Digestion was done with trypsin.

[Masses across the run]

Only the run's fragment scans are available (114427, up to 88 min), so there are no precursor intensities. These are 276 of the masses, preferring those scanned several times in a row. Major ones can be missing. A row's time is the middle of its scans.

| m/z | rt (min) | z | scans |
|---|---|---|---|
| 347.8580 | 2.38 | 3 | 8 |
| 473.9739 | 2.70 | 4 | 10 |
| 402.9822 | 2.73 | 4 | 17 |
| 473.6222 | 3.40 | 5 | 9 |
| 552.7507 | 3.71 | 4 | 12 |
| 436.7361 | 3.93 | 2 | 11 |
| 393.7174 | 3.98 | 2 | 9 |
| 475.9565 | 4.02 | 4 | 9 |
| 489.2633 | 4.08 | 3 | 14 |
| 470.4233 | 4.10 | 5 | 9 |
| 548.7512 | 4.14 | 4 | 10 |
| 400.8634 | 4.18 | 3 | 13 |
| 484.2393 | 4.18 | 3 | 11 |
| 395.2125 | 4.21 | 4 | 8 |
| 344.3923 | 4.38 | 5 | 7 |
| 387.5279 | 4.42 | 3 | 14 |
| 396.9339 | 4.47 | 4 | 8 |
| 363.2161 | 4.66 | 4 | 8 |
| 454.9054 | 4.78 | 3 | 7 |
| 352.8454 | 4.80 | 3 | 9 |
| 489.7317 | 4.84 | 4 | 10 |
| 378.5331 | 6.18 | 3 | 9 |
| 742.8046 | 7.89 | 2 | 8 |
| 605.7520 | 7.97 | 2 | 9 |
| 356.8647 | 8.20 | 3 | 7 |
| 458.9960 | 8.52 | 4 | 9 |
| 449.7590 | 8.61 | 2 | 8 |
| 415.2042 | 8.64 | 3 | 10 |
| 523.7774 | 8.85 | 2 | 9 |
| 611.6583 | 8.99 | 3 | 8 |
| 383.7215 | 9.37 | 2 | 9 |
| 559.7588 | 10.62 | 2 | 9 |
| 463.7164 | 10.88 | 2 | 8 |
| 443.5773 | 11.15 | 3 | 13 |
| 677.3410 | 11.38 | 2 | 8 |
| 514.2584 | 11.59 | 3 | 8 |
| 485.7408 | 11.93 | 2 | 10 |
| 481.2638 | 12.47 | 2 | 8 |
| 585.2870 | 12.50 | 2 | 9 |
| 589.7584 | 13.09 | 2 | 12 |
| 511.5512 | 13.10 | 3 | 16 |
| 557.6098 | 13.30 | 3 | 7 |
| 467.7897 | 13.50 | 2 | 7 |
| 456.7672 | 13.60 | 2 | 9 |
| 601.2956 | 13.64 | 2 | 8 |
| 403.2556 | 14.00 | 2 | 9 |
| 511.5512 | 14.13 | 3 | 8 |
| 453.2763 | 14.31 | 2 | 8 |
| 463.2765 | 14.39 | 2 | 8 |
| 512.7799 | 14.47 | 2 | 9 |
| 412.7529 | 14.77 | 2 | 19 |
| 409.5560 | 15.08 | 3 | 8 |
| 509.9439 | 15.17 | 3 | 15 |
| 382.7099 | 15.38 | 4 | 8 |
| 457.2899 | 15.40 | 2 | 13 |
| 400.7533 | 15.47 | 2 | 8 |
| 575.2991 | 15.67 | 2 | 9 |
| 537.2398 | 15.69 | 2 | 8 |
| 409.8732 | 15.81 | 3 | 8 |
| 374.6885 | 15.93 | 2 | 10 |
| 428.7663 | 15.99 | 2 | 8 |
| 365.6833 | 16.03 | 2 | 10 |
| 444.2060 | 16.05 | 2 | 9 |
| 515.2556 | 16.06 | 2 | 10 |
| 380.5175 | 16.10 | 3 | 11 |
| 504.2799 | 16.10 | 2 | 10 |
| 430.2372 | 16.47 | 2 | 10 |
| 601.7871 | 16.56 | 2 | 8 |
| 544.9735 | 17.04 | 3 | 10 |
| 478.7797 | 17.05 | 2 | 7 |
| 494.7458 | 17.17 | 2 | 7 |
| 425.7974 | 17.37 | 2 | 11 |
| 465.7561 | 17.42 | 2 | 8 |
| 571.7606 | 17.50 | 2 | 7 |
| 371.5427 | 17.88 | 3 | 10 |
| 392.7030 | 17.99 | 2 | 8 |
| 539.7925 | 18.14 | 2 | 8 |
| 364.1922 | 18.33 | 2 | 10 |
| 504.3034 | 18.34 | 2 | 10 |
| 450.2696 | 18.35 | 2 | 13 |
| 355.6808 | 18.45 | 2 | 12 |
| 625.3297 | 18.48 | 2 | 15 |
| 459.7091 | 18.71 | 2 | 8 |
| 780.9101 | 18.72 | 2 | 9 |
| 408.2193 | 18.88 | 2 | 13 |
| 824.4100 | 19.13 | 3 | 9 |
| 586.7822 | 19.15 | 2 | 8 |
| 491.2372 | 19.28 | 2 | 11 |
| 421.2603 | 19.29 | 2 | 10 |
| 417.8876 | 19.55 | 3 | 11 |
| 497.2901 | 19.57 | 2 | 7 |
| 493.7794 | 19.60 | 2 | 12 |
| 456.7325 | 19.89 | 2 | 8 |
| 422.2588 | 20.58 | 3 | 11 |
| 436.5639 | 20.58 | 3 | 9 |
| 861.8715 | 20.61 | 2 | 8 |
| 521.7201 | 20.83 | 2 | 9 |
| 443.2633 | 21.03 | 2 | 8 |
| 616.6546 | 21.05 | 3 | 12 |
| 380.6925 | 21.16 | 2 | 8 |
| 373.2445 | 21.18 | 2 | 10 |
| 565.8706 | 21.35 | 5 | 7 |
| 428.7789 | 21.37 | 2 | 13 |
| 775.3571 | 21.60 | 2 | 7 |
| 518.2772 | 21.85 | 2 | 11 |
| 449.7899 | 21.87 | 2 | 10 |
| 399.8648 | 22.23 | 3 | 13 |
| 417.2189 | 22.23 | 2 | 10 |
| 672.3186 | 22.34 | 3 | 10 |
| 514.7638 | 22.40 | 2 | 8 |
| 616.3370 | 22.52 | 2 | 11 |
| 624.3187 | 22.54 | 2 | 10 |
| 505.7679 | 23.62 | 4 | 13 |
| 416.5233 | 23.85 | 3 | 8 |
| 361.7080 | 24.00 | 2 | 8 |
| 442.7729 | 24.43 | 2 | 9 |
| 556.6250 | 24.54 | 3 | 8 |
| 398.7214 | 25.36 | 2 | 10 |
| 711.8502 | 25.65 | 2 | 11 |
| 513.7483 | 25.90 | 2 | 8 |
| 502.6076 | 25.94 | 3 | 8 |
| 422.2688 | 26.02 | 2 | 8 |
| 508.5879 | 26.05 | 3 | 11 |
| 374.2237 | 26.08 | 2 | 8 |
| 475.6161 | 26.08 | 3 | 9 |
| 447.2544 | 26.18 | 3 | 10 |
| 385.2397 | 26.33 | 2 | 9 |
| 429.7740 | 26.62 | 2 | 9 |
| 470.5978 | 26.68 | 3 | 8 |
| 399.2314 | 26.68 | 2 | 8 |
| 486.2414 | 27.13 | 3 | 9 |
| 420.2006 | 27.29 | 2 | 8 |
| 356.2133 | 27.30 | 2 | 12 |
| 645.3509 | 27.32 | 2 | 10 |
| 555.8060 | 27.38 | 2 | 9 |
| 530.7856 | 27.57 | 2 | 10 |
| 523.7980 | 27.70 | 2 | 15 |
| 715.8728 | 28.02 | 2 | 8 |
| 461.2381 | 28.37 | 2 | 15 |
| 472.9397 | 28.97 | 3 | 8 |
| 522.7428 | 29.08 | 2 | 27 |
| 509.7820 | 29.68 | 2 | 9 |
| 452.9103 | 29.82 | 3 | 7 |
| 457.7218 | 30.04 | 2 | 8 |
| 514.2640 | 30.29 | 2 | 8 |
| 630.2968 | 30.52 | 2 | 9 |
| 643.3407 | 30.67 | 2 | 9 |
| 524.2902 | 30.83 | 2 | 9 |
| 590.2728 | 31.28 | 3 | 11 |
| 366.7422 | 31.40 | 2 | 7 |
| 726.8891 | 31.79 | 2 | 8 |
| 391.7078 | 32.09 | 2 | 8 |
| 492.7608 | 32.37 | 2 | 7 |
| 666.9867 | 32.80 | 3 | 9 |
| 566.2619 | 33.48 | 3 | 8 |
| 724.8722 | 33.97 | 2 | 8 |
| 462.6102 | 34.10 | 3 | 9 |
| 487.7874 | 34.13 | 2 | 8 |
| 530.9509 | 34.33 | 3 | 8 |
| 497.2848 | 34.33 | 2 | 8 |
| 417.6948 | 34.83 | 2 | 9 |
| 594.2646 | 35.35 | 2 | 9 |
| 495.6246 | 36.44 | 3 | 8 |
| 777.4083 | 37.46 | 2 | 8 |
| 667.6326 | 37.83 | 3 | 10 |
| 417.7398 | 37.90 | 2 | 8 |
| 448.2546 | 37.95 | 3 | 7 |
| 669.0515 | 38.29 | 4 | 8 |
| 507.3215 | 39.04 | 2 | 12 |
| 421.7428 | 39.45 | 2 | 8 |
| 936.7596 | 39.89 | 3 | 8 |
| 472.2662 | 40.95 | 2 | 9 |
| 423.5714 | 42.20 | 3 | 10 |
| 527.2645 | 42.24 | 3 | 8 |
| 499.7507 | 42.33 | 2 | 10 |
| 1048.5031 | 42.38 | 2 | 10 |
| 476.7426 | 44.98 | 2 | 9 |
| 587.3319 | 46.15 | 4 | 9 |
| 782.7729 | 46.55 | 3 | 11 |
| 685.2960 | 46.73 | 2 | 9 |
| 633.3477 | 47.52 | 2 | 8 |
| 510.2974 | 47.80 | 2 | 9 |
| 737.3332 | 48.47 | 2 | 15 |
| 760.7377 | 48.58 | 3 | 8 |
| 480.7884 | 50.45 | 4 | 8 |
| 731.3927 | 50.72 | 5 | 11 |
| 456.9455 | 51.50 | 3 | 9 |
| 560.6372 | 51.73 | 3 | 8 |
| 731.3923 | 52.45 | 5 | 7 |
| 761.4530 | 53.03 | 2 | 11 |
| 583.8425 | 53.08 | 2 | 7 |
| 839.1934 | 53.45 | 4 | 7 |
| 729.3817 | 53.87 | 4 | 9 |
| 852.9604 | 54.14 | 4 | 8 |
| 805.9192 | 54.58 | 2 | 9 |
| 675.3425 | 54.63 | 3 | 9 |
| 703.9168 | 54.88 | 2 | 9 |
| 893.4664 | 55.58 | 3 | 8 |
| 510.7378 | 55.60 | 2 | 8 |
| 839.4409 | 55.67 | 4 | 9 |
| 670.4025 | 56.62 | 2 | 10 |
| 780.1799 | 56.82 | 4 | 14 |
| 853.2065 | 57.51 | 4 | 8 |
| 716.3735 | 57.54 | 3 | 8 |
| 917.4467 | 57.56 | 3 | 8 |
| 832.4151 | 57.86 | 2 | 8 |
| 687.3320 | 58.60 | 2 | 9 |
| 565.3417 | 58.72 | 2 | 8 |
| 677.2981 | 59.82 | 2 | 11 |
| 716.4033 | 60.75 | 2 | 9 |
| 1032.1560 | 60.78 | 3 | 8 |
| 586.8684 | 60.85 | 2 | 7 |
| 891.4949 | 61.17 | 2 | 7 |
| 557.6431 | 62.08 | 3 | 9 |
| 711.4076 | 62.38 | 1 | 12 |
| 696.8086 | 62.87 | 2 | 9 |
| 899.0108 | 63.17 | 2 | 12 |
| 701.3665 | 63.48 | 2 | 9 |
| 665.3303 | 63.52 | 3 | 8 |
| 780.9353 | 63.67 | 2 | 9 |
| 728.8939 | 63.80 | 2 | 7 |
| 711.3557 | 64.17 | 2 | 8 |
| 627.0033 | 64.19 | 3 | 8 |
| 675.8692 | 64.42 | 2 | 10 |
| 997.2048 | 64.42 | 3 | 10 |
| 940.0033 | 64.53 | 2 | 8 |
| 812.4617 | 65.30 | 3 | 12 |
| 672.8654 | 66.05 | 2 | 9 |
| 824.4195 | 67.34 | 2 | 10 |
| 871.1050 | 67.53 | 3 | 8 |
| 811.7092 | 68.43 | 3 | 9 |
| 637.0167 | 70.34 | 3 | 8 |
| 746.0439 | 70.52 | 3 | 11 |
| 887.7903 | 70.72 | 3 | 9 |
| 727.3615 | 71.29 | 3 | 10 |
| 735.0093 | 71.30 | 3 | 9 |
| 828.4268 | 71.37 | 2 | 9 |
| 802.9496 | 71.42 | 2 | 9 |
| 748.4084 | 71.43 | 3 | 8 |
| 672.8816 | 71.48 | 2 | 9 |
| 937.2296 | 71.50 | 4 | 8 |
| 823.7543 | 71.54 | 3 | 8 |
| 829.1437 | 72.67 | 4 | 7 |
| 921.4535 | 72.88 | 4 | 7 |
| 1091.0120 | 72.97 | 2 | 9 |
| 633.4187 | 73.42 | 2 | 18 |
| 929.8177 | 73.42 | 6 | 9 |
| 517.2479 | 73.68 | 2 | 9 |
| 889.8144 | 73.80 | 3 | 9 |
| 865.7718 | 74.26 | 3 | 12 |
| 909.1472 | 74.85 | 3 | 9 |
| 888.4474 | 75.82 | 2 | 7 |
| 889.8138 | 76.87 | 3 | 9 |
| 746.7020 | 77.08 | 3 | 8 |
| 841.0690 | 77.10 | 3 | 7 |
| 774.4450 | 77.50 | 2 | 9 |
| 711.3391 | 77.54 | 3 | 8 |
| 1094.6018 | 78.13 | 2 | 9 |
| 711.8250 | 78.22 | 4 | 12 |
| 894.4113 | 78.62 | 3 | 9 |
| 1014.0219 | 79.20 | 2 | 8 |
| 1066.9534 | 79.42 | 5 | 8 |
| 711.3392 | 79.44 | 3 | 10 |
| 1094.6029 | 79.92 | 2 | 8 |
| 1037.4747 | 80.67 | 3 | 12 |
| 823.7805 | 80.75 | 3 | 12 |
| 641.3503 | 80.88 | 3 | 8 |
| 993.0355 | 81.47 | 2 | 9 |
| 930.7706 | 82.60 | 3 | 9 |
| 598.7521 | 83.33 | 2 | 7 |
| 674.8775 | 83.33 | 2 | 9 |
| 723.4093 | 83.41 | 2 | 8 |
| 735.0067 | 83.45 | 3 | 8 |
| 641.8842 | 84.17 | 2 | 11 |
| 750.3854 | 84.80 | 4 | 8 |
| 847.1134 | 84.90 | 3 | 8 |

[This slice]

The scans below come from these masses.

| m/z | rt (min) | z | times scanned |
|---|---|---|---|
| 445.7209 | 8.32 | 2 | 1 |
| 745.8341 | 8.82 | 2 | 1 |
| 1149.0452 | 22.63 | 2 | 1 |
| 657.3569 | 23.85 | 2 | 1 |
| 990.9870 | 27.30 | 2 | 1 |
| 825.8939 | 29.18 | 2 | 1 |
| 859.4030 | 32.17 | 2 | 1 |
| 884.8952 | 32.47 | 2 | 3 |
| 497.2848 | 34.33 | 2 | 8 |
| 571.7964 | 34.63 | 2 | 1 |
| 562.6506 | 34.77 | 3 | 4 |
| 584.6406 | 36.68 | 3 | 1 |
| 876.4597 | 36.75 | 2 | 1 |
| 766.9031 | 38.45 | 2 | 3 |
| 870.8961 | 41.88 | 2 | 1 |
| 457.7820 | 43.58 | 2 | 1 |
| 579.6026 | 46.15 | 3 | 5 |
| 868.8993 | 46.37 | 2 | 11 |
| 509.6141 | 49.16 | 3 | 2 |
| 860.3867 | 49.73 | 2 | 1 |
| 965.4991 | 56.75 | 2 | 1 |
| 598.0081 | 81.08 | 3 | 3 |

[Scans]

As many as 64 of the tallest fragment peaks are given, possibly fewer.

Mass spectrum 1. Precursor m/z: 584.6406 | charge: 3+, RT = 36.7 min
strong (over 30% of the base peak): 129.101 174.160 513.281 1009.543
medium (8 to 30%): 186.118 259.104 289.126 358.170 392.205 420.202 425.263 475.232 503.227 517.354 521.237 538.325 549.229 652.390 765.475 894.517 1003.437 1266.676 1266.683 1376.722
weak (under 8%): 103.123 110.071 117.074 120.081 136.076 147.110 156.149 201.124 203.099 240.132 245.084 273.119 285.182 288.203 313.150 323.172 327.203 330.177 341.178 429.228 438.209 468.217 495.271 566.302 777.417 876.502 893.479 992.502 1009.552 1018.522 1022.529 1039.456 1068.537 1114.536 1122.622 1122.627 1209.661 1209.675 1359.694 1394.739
Labelled peaks: 288.203 y2 +LR, 425.263 y3 +H, 652.390 y5 +NL, 765.475 y6 +L, 894.517 y7 +E, 1009.543 y8 +D, 1122.627 y9 +I, 1209.661 y10 +S, 1266.683 y11 +G, 1394.739 y12 +Q, 259.104 b3 +SGN, 358.170 b4 +V, 876.502 y7-H2O, 1376.722 y12-H2O, 468.217 b5-H2O, 330.177 a4, 273.119 int QGS, 110.071 immonium H
Candidate: SGNVQGSIDELNLHLR
ID confidence: 0.99

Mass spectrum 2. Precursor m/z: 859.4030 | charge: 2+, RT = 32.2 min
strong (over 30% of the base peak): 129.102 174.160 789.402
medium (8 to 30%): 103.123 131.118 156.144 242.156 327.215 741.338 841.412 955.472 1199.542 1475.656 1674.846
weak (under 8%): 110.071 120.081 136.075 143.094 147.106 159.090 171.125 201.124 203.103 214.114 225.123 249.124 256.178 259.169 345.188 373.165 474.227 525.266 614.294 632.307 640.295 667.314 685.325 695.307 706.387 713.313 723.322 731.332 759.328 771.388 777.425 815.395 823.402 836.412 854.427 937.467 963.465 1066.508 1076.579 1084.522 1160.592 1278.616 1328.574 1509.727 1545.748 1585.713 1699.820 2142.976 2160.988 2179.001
Labelled peaks: 525.266 y4, 640.295 y5 +D, 741.338 y6 +T, 854.427 y7 +L, 955.472 y8 +T, 1084.522 y9 +E, 1199.542 y10 +D, 1328.574 y11 +E, 1475.656 y12 +F, 129.102 y1-H2O, 723.322 y6-H2O, 836.412 y7-H2O, 937.467 y8-H2O, 1066.508 y9-H2O, 1585.713 y13-H2O, 225.123 b2-NH3, 120.081 immonium F, 136.075 immonium Y
Candidate: IQFEDETLTDNTYK isolated at M+1
ID confidence: 0.99

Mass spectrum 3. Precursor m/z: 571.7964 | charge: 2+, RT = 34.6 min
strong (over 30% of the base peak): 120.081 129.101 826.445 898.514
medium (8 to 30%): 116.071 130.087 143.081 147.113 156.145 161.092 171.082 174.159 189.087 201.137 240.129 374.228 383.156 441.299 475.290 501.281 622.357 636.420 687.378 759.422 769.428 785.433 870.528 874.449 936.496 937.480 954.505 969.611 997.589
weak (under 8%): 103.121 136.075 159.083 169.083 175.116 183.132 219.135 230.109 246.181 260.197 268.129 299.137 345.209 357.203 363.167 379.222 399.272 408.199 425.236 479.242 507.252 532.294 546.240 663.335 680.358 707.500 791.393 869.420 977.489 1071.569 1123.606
Labelled peaks: 147.113 y1 +K, 260.197 y2 +L, 475.290 y4 +TN, 622.357 y5 +F, 769.428 y6 +F, 826.445 y7 +G, 954.505 y8 +Q, 189.087 b2 +ST, 129.101 y1-H2O, 130.087 y1-NH3, 936.496 y8-H2O, 937.480 y8-NH3, 299.137 b3-H2O, 161.092 a2, 363.167 int FTN, 120.081 immonium F
Candidate: STQGFFTNLK
ID confidence: 0.99

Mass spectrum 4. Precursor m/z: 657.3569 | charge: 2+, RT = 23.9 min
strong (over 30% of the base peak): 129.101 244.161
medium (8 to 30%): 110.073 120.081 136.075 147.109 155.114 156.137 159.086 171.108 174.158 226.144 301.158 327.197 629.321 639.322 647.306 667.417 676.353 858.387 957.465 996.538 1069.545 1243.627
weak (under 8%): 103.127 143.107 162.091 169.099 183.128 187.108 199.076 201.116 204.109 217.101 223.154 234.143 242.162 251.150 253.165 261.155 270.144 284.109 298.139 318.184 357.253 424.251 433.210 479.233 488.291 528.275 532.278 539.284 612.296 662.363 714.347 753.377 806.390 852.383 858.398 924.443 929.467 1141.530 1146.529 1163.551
Labelled peaks: 244.161 y2 +PK, 357.253 y3 +L, 667.417 y6 +PNV, 996.538 y9 +DVD, 318.184 b2 +(+26)-YK, 433.210 b3 +D, 532.278 b4 +V, 647.306 b5 +D, 858.398 b7 +PN, 957.465 b8 +V, 479.233 b8++, 129.101 y1-H2O, 301.158 b2-NH3, 162.091 a1, 136.075 immonium Y
Candidate: (+26)-YKDVDPNVLPK
ID confidence: 0.85

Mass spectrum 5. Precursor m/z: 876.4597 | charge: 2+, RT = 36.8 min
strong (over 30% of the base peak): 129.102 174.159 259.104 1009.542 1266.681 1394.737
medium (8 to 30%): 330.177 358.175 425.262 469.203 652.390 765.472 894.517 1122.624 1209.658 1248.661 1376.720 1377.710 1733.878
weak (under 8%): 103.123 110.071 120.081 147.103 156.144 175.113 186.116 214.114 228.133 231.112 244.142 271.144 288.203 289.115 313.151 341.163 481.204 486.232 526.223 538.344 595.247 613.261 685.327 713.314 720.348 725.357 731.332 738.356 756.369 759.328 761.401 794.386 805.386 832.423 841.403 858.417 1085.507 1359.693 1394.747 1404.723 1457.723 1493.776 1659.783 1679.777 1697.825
The same neutral mass as scan 1, in a different charge state and at about the same time. Shared peaks include scan 1's y5, y6, y7, y8, y9, y10, y11 and y12.
Labelled peaks: 288.203 y2 +LR, 425.262 y3 +H, 538.344 y4 +L, 652.390 y5 +N, 765.472 y6 +L, 894.517 y7 +E, 1009.542 y8 +D, 1122.624 y9 +I, 1209.658 y10 +S, 1266.681 y11 +G, 1394.737 y12 +Q, 259.104 b3 +SGN, 358.175 b4 +V, 486.232 b5 +Q, 1248.661 y11-H2O, 1376.720 y12-H2O, 1377.710 y12-NH3, 469.203 b5-NH3, 526.223 b6-NH3, 613.261 b7-NH3, 725.357 b8-H2O, 231.112 a3, 330.177 a4, 228.133 int VQ, 110.071 immonium H
Candidate: SGNVQGSIDELNLHLR
ID confidence: 0.99

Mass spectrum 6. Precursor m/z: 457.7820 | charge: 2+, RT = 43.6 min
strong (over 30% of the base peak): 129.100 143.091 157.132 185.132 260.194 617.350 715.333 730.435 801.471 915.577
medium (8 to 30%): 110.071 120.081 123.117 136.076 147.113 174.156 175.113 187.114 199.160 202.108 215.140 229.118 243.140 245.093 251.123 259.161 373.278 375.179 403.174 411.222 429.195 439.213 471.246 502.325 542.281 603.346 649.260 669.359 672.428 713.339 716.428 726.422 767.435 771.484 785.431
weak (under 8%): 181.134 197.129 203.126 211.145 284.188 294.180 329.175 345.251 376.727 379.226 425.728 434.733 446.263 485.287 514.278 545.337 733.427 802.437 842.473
Labelled peaks: 147.113 y1 +K, 260.194 y2 +I, 373.278 y3 +I, 502.325 y4 +E, 617.350 y5 +D, 730.435 y6 +I, 801.471 y7 +A, 185.132 b2 +LA, 542.281 b5 +IDE, 157.132 a2, 429.195 int AIDE, 471.246 int IDEI
Candidate: LAIDEIIK
ID confidence: 0.98

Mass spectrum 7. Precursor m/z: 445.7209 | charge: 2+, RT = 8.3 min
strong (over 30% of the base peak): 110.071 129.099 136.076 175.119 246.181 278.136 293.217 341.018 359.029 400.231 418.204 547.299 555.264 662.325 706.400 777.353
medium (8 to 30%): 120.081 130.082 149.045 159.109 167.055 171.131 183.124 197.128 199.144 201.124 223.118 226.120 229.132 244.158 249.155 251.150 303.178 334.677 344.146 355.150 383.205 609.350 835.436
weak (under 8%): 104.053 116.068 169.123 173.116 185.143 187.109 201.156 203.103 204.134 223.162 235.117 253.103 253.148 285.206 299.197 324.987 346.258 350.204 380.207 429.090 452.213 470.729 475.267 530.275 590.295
Labelled peaks: 175.119 y1 +R, 303.178 y2 +Q, 400.231 y3 +P, 547.299 y4 +F, 662.325 y5 +D, 777.353 y6 +D, 344.146 b3 +IDD, 383.205 y3-NH3, 530.275 y4-NH3, 201.124 a2, 120.081 immonium F
Candidate: IDDFPQR
ID confidence: 0.99

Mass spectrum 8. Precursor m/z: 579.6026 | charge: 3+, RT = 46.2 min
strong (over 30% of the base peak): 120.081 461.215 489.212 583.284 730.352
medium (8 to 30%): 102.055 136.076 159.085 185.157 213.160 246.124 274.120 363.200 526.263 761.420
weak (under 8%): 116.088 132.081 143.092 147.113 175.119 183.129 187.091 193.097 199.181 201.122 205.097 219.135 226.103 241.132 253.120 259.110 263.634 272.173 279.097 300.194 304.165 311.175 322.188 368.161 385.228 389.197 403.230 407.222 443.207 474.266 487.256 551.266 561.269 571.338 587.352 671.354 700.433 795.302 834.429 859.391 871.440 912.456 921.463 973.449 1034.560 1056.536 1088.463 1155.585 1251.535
Labelled peaks: 175.119 y1 +R, 363.200 y3 +ST, 526.263 y4 +Y, 263.634 y4++, 583.284 y5 +G, 730.352 y6 +F, 859.391 y7 +E, 973.449 y8 +N, 1088.463 y9 +D, 1251.535 y10 +Y, 213.160 b2 +LV, 300.194 b3 +S, 205.097 int FG, 246.124 int SW-CO, 274.120 int SW, 279.097 int YD, 368.161 int FGY, 102.055 immonium E, 120.081 immonium F, 136.076 immonium Y
Candidate: LVSWYDNEFGYSTR
ID confidence: 0.99

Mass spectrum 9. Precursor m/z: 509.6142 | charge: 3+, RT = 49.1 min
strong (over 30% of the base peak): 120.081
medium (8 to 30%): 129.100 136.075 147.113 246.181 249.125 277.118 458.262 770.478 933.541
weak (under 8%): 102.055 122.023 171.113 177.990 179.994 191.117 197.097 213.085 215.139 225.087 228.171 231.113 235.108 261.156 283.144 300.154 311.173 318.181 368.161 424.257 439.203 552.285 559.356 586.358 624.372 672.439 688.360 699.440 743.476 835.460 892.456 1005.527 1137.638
Labelled peaks: 147.113 y1 +K, 246.181 y2 +V, 458.262 y4 +PD, 586.358 y5 +K, 699.440 y6 +L, 770.478 y7 +A, 933.541 y8 +Y, 1137.638 y10 +GF, 277.118 b2 +FE, 228.171 y2-H2O, 249.125 a2, 171.113 int LG, 213.085 int PD, 235.108 int YA, 300.154 int ELG, 318.181 int LGF, 368.161 int GFY, 102.055 immonium E, 120.081 immonium F, 136.075 immonium Y
Candidate: FELGFYALKPDVK
ID confidence: 0.99

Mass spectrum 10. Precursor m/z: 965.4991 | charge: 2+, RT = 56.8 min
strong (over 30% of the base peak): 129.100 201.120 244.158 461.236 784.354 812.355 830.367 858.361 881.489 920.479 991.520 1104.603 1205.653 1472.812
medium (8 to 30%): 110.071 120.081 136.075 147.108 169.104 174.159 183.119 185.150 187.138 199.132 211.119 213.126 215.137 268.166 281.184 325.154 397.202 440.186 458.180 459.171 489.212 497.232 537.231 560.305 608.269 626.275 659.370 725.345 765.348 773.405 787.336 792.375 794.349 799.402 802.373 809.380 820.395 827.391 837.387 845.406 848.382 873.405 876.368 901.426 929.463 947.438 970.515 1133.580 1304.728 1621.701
Labelled peaks: 461.236 y4, 560.305 y5 +V, 659.370 y6 +V, 773.405 y7 +N, 920.479 y8 +F, 991.520 y9 +A, 1104.603 y10 +I, 1205.653 y11 +T, 1304.728 y12 +V, 1472.812 y14 +PA, 458.180 b4, 626.275 b6 +PA, 725.345 b7 +V, 325.154 b3-H2O, 537.231 b5-H2O, 608.269 b6-H2O, 809.380 b8-NH3, 201.120 a2, 268.166 int PAV, 120.081 immonium F
Candidate: EVNDPAVTIAFNVVGQEK
ID confidence: 0.99

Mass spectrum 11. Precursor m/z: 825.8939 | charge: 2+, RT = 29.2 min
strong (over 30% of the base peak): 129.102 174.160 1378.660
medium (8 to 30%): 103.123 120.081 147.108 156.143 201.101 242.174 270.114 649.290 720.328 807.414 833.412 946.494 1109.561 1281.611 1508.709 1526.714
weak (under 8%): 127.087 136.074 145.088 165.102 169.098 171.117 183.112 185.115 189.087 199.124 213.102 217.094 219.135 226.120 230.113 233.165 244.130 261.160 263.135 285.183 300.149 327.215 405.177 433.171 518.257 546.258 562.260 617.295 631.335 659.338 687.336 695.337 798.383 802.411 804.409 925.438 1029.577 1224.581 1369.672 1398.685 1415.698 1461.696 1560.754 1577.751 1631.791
Labelled peaks: 562.260 y5, 649.290 y6 +S, 720.328 y7 +A, 833.412 y8 +L, 946.494 y9 +L, 1109.561 y10 +Y, 1224.581 y11 +D, 1281.611 y12 +G, 1378.660 y13 +P, 244.130 a3, 226.120 int APG, 433.171 int PGDY, 546.258 int PGDYL, 659.338 int PGDYLL, 136.074 immonium Y
Candidate: EAAPGDYLLASGSQDR isolated at M+1
ID confidence: 0.99

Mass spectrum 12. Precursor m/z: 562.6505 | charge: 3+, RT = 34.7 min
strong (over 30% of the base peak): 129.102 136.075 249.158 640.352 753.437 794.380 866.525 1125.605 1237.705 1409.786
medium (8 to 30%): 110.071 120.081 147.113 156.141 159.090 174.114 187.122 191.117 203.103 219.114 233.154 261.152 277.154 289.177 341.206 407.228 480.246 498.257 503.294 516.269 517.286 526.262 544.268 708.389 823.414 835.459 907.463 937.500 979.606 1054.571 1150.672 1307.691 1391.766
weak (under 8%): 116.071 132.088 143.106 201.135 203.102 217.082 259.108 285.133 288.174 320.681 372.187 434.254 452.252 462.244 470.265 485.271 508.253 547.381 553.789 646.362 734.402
Labelled peaks: 503.294 y4, 640.352 y5 +H, 320.681 y5++, 753.437 y6 +L, 866.525 y7 +L, 979.606 y8 +L, 1150.672 y10 +GN, 1237.705 y11 +S, 1409.786 y13 +TA, 277.154 b2 +YL, 646.362 y12-NH3++, 1391.766 y13-H2O, 249.158 a2, 372.187 int SGNL, 110.071 immonium H, 136.075 immonium Y
Candidate: YLTASGNLLLHSQIR
ID confidence: 0.99

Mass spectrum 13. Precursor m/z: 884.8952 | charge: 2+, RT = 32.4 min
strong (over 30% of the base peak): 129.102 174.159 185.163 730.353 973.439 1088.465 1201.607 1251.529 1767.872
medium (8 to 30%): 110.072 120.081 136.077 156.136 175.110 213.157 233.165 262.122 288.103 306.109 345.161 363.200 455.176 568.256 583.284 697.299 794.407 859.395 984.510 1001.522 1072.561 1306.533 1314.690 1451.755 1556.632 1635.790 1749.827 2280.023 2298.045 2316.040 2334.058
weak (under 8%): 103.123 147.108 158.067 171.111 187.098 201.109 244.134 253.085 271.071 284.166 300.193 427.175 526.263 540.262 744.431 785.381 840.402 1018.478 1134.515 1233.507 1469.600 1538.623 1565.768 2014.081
Relative to scan 8, the neutral mass is about 31.99 Da heavier. Shared peaks include that scan's y3, y4, y5, y6, y7, y8, y9 and y10.
Labelled peaks: 363.200 y3 +STR, 526.263 y4 +Y, 583.284 y5 +G, 730.353 y6 +F, 859.395 y7 +E, 973.439 y8 +N, 1088.465 y9 +D, 1251.529 y10 +Y, 1469.600 y11 +W(diox), 1556.632 y12 +S, 213.157 b2 +LV, 300.193 b3 +S, 1538.623 y12-H2O, 185.163 a2, 120.081 immonium F, 136.077 immonium Y
Candidate: LVSW(diox)YDNEFGYSTR
ID confidence: 0.90

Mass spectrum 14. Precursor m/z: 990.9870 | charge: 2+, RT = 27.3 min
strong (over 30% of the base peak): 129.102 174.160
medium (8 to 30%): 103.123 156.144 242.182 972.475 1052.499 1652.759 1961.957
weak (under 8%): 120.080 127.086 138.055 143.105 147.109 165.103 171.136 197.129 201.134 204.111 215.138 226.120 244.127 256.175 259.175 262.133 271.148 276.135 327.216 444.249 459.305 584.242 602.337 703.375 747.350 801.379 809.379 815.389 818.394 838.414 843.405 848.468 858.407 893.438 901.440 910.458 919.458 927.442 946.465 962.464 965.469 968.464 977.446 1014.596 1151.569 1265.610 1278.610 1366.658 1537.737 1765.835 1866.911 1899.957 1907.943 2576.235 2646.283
Labelled peaks: 459.305 y4, 703.375 y6 +ED, 818.394 y7 +D, 965.469 y8 +F, 1052.499 y9 +S, 1151.569 y10 +V, 1265.610 y11 +N, 1366.658 y12 +T, 1537.737 y14 +GN, 1652.759 y15 +D, 1765.835 y16 +I, 1866.911 y17 +T, 215.138 b2 +IT, 801.379 y7-NH3, 197.129 b2-H2O, 910.458 b9-H2O, 120.080 immonium F
Candidate: ITIDGNTNVSFDEDVGKR isolated at M+1
ID confidence: 0.99

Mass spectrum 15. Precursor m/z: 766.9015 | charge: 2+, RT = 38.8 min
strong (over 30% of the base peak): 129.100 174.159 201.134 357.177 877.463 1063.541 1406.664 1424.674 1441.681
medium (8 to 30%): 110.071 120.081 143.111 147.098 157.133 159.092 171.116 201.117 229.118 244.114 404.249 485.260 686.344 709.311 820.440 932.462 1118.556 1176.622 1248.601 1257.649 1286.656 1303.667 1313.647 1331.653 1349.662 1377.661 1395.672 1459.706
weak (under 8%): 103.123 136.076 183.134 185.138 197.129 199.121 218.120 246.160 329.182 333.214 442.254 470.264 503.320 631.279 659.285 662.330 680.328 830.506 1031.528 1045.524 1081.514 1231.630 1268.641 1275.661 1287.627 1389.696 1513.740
Labelled peaks: 333.214 y3 +SVK, 404.249 y4 +A, 503.320 y5 +V, 820.440 y8 +SET, 877.463 y9 +G, 1063.541 y10 +W, 1176.622 y11 +I, 229.118 b2 +LD, 357.177 b3 +Q, 470.264 b4 +I, 1287.627 b12, 1045.524 y10-H2O, 1286.656 y12-H2O, 329.182 a3, 159.092 immonium W
Candidate: LDQIWGSETVASVK
ID confidence: 0.99

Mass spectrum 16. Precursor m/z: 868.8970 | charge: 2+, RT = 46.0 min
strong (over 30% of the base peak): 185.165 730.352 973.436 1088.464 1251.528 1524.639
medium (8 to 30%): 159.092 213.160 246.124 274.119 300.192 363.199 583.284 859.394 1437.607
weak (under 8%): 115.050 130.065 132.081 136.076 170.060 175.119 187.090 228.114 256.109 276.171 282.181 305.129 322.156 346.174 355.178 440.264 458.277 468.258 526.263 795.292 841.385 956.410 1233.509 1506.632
Same neutral mass as scan 8, in a different charge state and at about the same time. Recurring here: that scan's y3, y4, y5, y6, y7, y8, y9 and y10.
Labelled peaks: 175.119 y1 +R, 363.199 y3 +ST, 526.263 y4 +Y, 583.284 y5 +G, 730.352 y6 +F, 859.394 y7 +E, 973.436 y8 +N, 1088.464 y9 +D, 1251.528 y10 +Y, 1437.607 y11 +W, 1524.639 y12 +S, 213.160 b2 +LV, 300.192 b3 +S, 346.174 y3-NH3, 841.385 y7-H2O, 956.410 y8-NH3, 1233.509 y10-H2O, 1506.632 y12-H2O, 282.181 b3-H2O, 468.258 b4-H2O, 185.165 a2, 246.124 int SW-CO, 256.109 int SW-H2O, 274.119 int SW, 136.076 immonium Y, 159.092 immonium W
Candidate: LVSWYDNEFGYSTR
ID confidence: 0.99

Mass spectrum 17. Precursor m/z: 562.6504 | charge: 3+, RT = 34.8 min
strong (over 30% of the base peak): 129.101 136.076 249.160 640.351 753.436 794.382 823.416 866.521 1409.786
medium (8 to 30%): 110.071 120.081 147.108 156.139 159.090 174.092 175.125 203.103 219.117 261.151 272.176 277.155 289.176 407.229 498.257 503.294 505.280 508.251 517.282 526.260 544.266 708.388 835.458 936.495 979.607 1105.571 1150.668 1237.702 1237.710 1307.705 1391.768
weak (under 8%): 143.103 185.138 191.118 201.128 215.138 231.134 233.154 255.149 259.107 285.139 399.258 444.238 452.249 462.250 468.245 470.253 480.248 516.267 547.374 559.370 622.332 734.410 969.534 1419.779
Same precursor as scan 12 and at about the same time. Recurring here: scan 12's y4, y5, y6, y7, y8, y10, y11 and y13.
Labelled peaks: 503.294 y4, 640.351 y5 +H, 753.436 y6 +L, 866.521 y7 +L, 979.607 y8 +L, 1150.668 y10 +GN, 1237.702 y11 +S, 1409.786 y13 +TA, 277.155 b2 +YL, 1391.768 y13-H2O, 249.160 a2, 215.138 int LT, 110.071 immonium H, 136.076 immonium Y
Candidate: YLTASGNLLLHSQIR
ID confidence: 0.99

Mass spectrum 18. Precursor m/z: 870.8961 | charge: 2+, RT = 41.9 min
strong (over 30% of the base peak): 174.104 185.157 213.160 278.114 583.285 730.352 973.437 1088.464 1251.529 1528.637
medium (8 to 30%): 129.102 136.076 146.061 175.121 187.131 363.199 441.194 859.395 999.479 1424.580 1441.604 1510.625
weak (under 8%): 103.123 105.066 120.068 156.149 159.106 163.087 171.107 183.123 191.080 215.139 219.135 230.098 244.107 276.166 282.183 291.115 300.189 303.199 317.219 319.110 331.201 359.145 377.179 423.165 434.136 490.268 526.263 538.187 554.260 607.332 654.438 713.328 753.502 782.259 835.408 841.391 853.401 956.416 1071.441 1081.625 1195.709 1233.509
Relative to scan 8, this peptide measures about 3.99 Da heavier. The peaks in common include that scan's y3, y4, y5, y6, y7, y8, y9 and y10.
Labelled peaks: 175.121 y1 +R, 276.166 y2 +T, 363.199 y3 +S, 526.263 y4 +Y, 583.285 y5 +G, 730.352 y6 +F, 859.395 y7 +E, 973.437 y8 +N, 1088.464 y9 +D, 1251.529 y10 +Y, 1441.604 y11 +W(kyn), 1528.637 y12 +S, 213.160 b2 +LV, 300.189 b3 +S, 490.268 b4 +W(kyn), 713.328 y6-NH3, 841.391 y7-H2O, 956.416 y8-NH3, 1071.441 y9-NH3, 1233.509 y10-H2O, 1424.580 y11-NH3, 1510.625 y12-H2O, 282.183 b3-H2O, 278.114 int SW(kyn), 377.179 int VSW(kyn), 136.076 immonium Y
Candidate: LVSW(kyn)YDNEFGYSTR
ID confidence: 0.90

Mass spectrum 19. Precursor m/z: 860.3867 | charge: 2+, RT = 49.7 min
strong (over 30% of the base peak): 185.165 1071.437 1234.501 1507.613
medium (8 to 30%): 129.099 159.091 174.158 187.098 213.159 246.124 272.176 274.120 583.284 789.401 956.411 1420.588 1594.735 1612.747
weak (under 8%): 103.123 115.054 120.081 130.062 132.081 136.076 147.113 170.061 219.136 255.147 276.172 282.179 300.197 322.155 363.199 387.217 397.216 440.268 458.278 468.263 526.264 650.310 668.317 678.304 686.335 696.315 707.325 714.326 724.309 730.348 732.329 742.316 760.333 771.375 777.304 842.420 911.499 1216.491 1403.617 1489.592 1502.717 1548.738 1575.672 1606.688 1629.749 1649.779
Against scan 16, this peptide measures about 17.02 Da lighter. Shared peaks include that scan's b2, b3, y3, y4, y5 and y6. Moved by the same mass: that scan's y8 to 956.411, y9 to 1071.437, y10 to 1234.501, y11 to 1420.588, y12 to 1507.613.
Labelled peaks: 363.199 y3 +STR, 526.264 y4 +Y, 583.284 y5 +G, 730.348 y6 +F, 956.411 y8 +N(-nh3)E, 1071.437 y9 +D, 1234.501 y10 +Y, 1420.588 y11 +W, 1507.613 y12 +S, 1606.688 y13 +V, 213.159 b2 +LV, 300.197 b3 +S, 1216.491 y10-H2O, 1489.592 y12-H2O, 282.179 b3-H2O, 468.263 b4-H2O, 185.165 a2, 246.124 int SW-CO, 274.120 int SW, 120.081 immonium F, 136.076 immonium Y, 159.091 immonium W
Candidate: LVSWYDN(-nh3)EFGYSTR
ID confidence: 0.75

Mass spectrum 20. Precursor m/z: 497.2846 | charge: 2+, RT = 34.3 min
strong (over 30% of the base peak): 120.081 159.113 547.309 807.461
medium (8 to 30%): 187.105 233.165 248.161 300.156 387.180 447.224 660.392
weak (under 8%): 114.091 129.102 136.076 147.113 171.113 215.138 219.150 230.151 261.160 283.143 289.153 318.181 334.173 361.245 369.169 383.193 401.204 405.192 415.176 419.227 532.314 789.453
Labelled peaks: 147.113 y1 +K, 248.161 y2 +T, 361.245 y3 +I, 547.309 y5 +GE, 660.392 y6 +L, 807.461 y7 +F, 187.105 b2 +SV, 334.173 b3 +F, 129.102 y1-H2O, 230.151 y2-H2O, 789.453 y7-H2O, 159.113 a2, 171.113 int LG, 215.138 int IT, 233.165 int FL-CO, 261.160 int FL, 300.156 int LGE, 318.181 int FLG, 401.204 int GEIT, 447.224 int FLGE, 120.081 immonium F
Candidate: SVFLGEITK
ID confidence: 0.99

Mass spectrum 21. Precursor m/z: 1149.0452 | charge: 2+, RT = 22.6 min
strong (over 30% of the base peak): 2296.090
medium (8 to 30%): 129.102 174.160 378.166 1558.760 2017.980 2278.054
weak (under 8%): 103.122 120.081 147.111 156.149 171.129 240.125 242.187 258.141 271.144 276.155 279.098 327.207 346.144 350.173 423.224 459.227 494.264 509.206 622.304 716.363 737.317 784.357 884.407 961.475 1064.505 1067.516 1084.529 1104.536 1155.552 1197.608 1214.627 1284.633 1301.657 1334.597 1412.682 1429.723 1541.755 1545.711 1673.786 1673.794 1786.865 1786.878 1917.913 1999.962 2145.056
Labelled peaks: 147.111 y1 +K, 276.155 y2 +E, 423.224 y3 +F, 494.264 y4 +A, 961.475 y8, 1214.627 y10 +PR, 1301.657 y11 +S, 1429.723 y12 +Q, 1558.760 y13 +E, 1786.878 y15 +ID, 1917.913 y16 +M, 279.098 b2 +YD, 378.166 b3 +V, 509.206 b4 +M, 737.317 b6 +ID, 1334.597 b11, 1545.711 b13 +PN, 129.102 y1-H2O, 258.141 y2-H2O, 1197.608 y10-NH3, 1284.633 y11-NH3, 1412.682 y12-NH3, 1999.962 y17-NH3, 350.173 a3, 346.144 int DVM, 459.227 int DVMI, 120.081 immonium F
Candidate: YDVMIDEQSPRPNQQAFEK isolated at M+2
ID confidence: 0.99

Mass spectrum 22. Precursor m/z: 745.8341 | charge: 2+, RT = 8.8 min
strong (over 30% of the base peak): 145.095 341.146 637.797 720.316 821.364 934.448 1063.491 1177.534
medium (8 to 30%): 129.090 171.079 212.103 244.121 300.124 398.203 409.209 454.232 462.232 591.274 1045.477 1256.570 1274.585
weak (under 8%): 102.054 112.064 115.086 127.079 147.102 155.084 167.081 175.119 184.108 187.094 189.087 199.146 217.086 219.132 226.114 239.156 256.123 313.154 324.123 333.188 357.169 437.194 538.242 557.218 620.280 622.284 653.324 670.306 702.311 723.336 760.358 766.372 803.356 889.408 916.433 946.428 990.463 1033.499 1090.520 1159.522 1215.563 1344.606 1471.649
Labelled peaks: 175.119 y1 +R, 333.188 y3 +SA, 462.232 y4 +E, 591.274 y5 +E, 720.316 y6 +E, 821.364 y7 +T, 934.448 y8 +L, 1063.491 y9 +E, 1177.534 y10 +N, 1274.585 y11 +P, 637.797 y11++, 557.218 b5, 670.306 b6 +L, 702.311 y6-H2O, 803.356 y7-H2O, 916.433 y8-H2O, 1045.477 y9-H2O, 1159.522 y10-H2O, 1256.570 y11-H2O, 189.087 a2, 184.108 int PN-CO, 212.103 int PN, 341.146 int PNE, 454.232 int PNEL, 102.054 immonium E
Candidate: TDPNELTEEESAR
ID confidence: 0.99

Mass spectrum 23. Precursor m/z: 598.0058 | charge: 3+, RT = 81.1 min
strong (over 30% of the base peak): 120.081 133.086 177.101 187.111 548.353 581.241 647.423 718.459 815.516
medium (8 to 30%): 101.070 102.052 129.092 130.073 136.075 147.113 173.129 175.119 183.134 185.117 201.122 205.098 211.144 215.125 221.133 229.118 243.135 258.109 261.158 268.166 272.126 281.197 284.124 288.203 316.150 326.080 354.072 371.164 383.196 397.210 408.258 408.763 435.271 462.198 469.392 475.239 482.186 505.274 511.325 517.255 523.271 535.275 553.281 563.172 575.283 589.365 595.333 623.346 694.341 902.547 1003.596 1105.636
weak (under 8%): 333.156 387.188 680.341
Labelled peaks: 175.119 y1 +R, 288.203 y2 +I, 435.271 y3 +F, 548.353 y4 +L, 647.423 y5 +V, 718.459 y6 +A, 815.516 y7 +P, 408.258 y7++, 902.547 y8 +S, 1003.596 y9 +T, 205.098 b2 +GF, 333.156 b3 +Q, 462.198 b4 +E, 575.283 b5 +I, 177.101 a2, 268.166 int PAV, 387.188 int TTSP, 101.070 immonium Q, 120.081 immonium F
Candidate: GFQEILTTSPAVLFIR
ID confidence: 0.99

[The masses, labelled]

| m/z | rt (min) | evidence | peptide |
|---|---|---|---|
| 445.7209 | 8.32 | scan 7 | IDDFPQR |
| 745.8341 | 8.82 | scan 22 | TDPNELTEEESAR |
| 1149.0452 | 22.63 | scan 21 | YDVMIDEQSPRPNQQAFEK isolated at M+2 |
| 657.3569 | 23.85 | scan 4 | (+26)-YKDVDPNVLPK |
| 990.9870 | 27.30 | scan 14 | ITIDGNTNVSFDEDVGKR isolated at M+1 |
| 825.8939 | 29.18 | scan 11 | EAAPGDYLLASGSQDR isolated at M+1 |
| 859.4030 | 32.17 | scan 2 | IQFEDETLTDNTYK isolated at M+1 |
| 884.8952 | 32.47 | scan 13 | LVSW(diox)YDNEFGYSTR |
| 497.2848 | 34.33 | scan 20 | SVFLGEITK |
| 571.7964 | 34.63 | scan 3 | STQGFFTNLK |
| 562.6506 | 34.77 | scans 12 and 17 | YLTASGNLLLHSQIR |
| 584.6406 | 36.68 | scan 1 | SGNVQGSIDELNLHLR |
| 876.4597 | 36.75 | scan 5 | SGNVQGSIDELNLHLR |
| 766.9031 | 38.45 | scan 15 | LDQIWGSETVASVK |
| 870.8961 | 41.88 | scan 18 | LVSW(kyn)YDNEFGYSTR |
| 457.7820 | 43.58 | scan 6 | LAIDEIIK |
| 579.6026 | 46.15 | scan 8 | LVSWYDNEFGYSTR |
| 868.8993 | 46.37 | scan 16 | LVSWYDNEFGYSTR |
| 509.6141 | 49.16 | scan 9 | FELGFYALKPDVK |
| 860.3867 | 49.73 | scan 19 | LVSWYDN(-nh3)EFGYSTR (uncertain) |
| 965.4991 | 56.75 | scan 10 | EVNDPAVTIAFNVVGQEK |
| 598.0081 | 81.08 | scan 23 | GFQEILTTSPAVLFIR |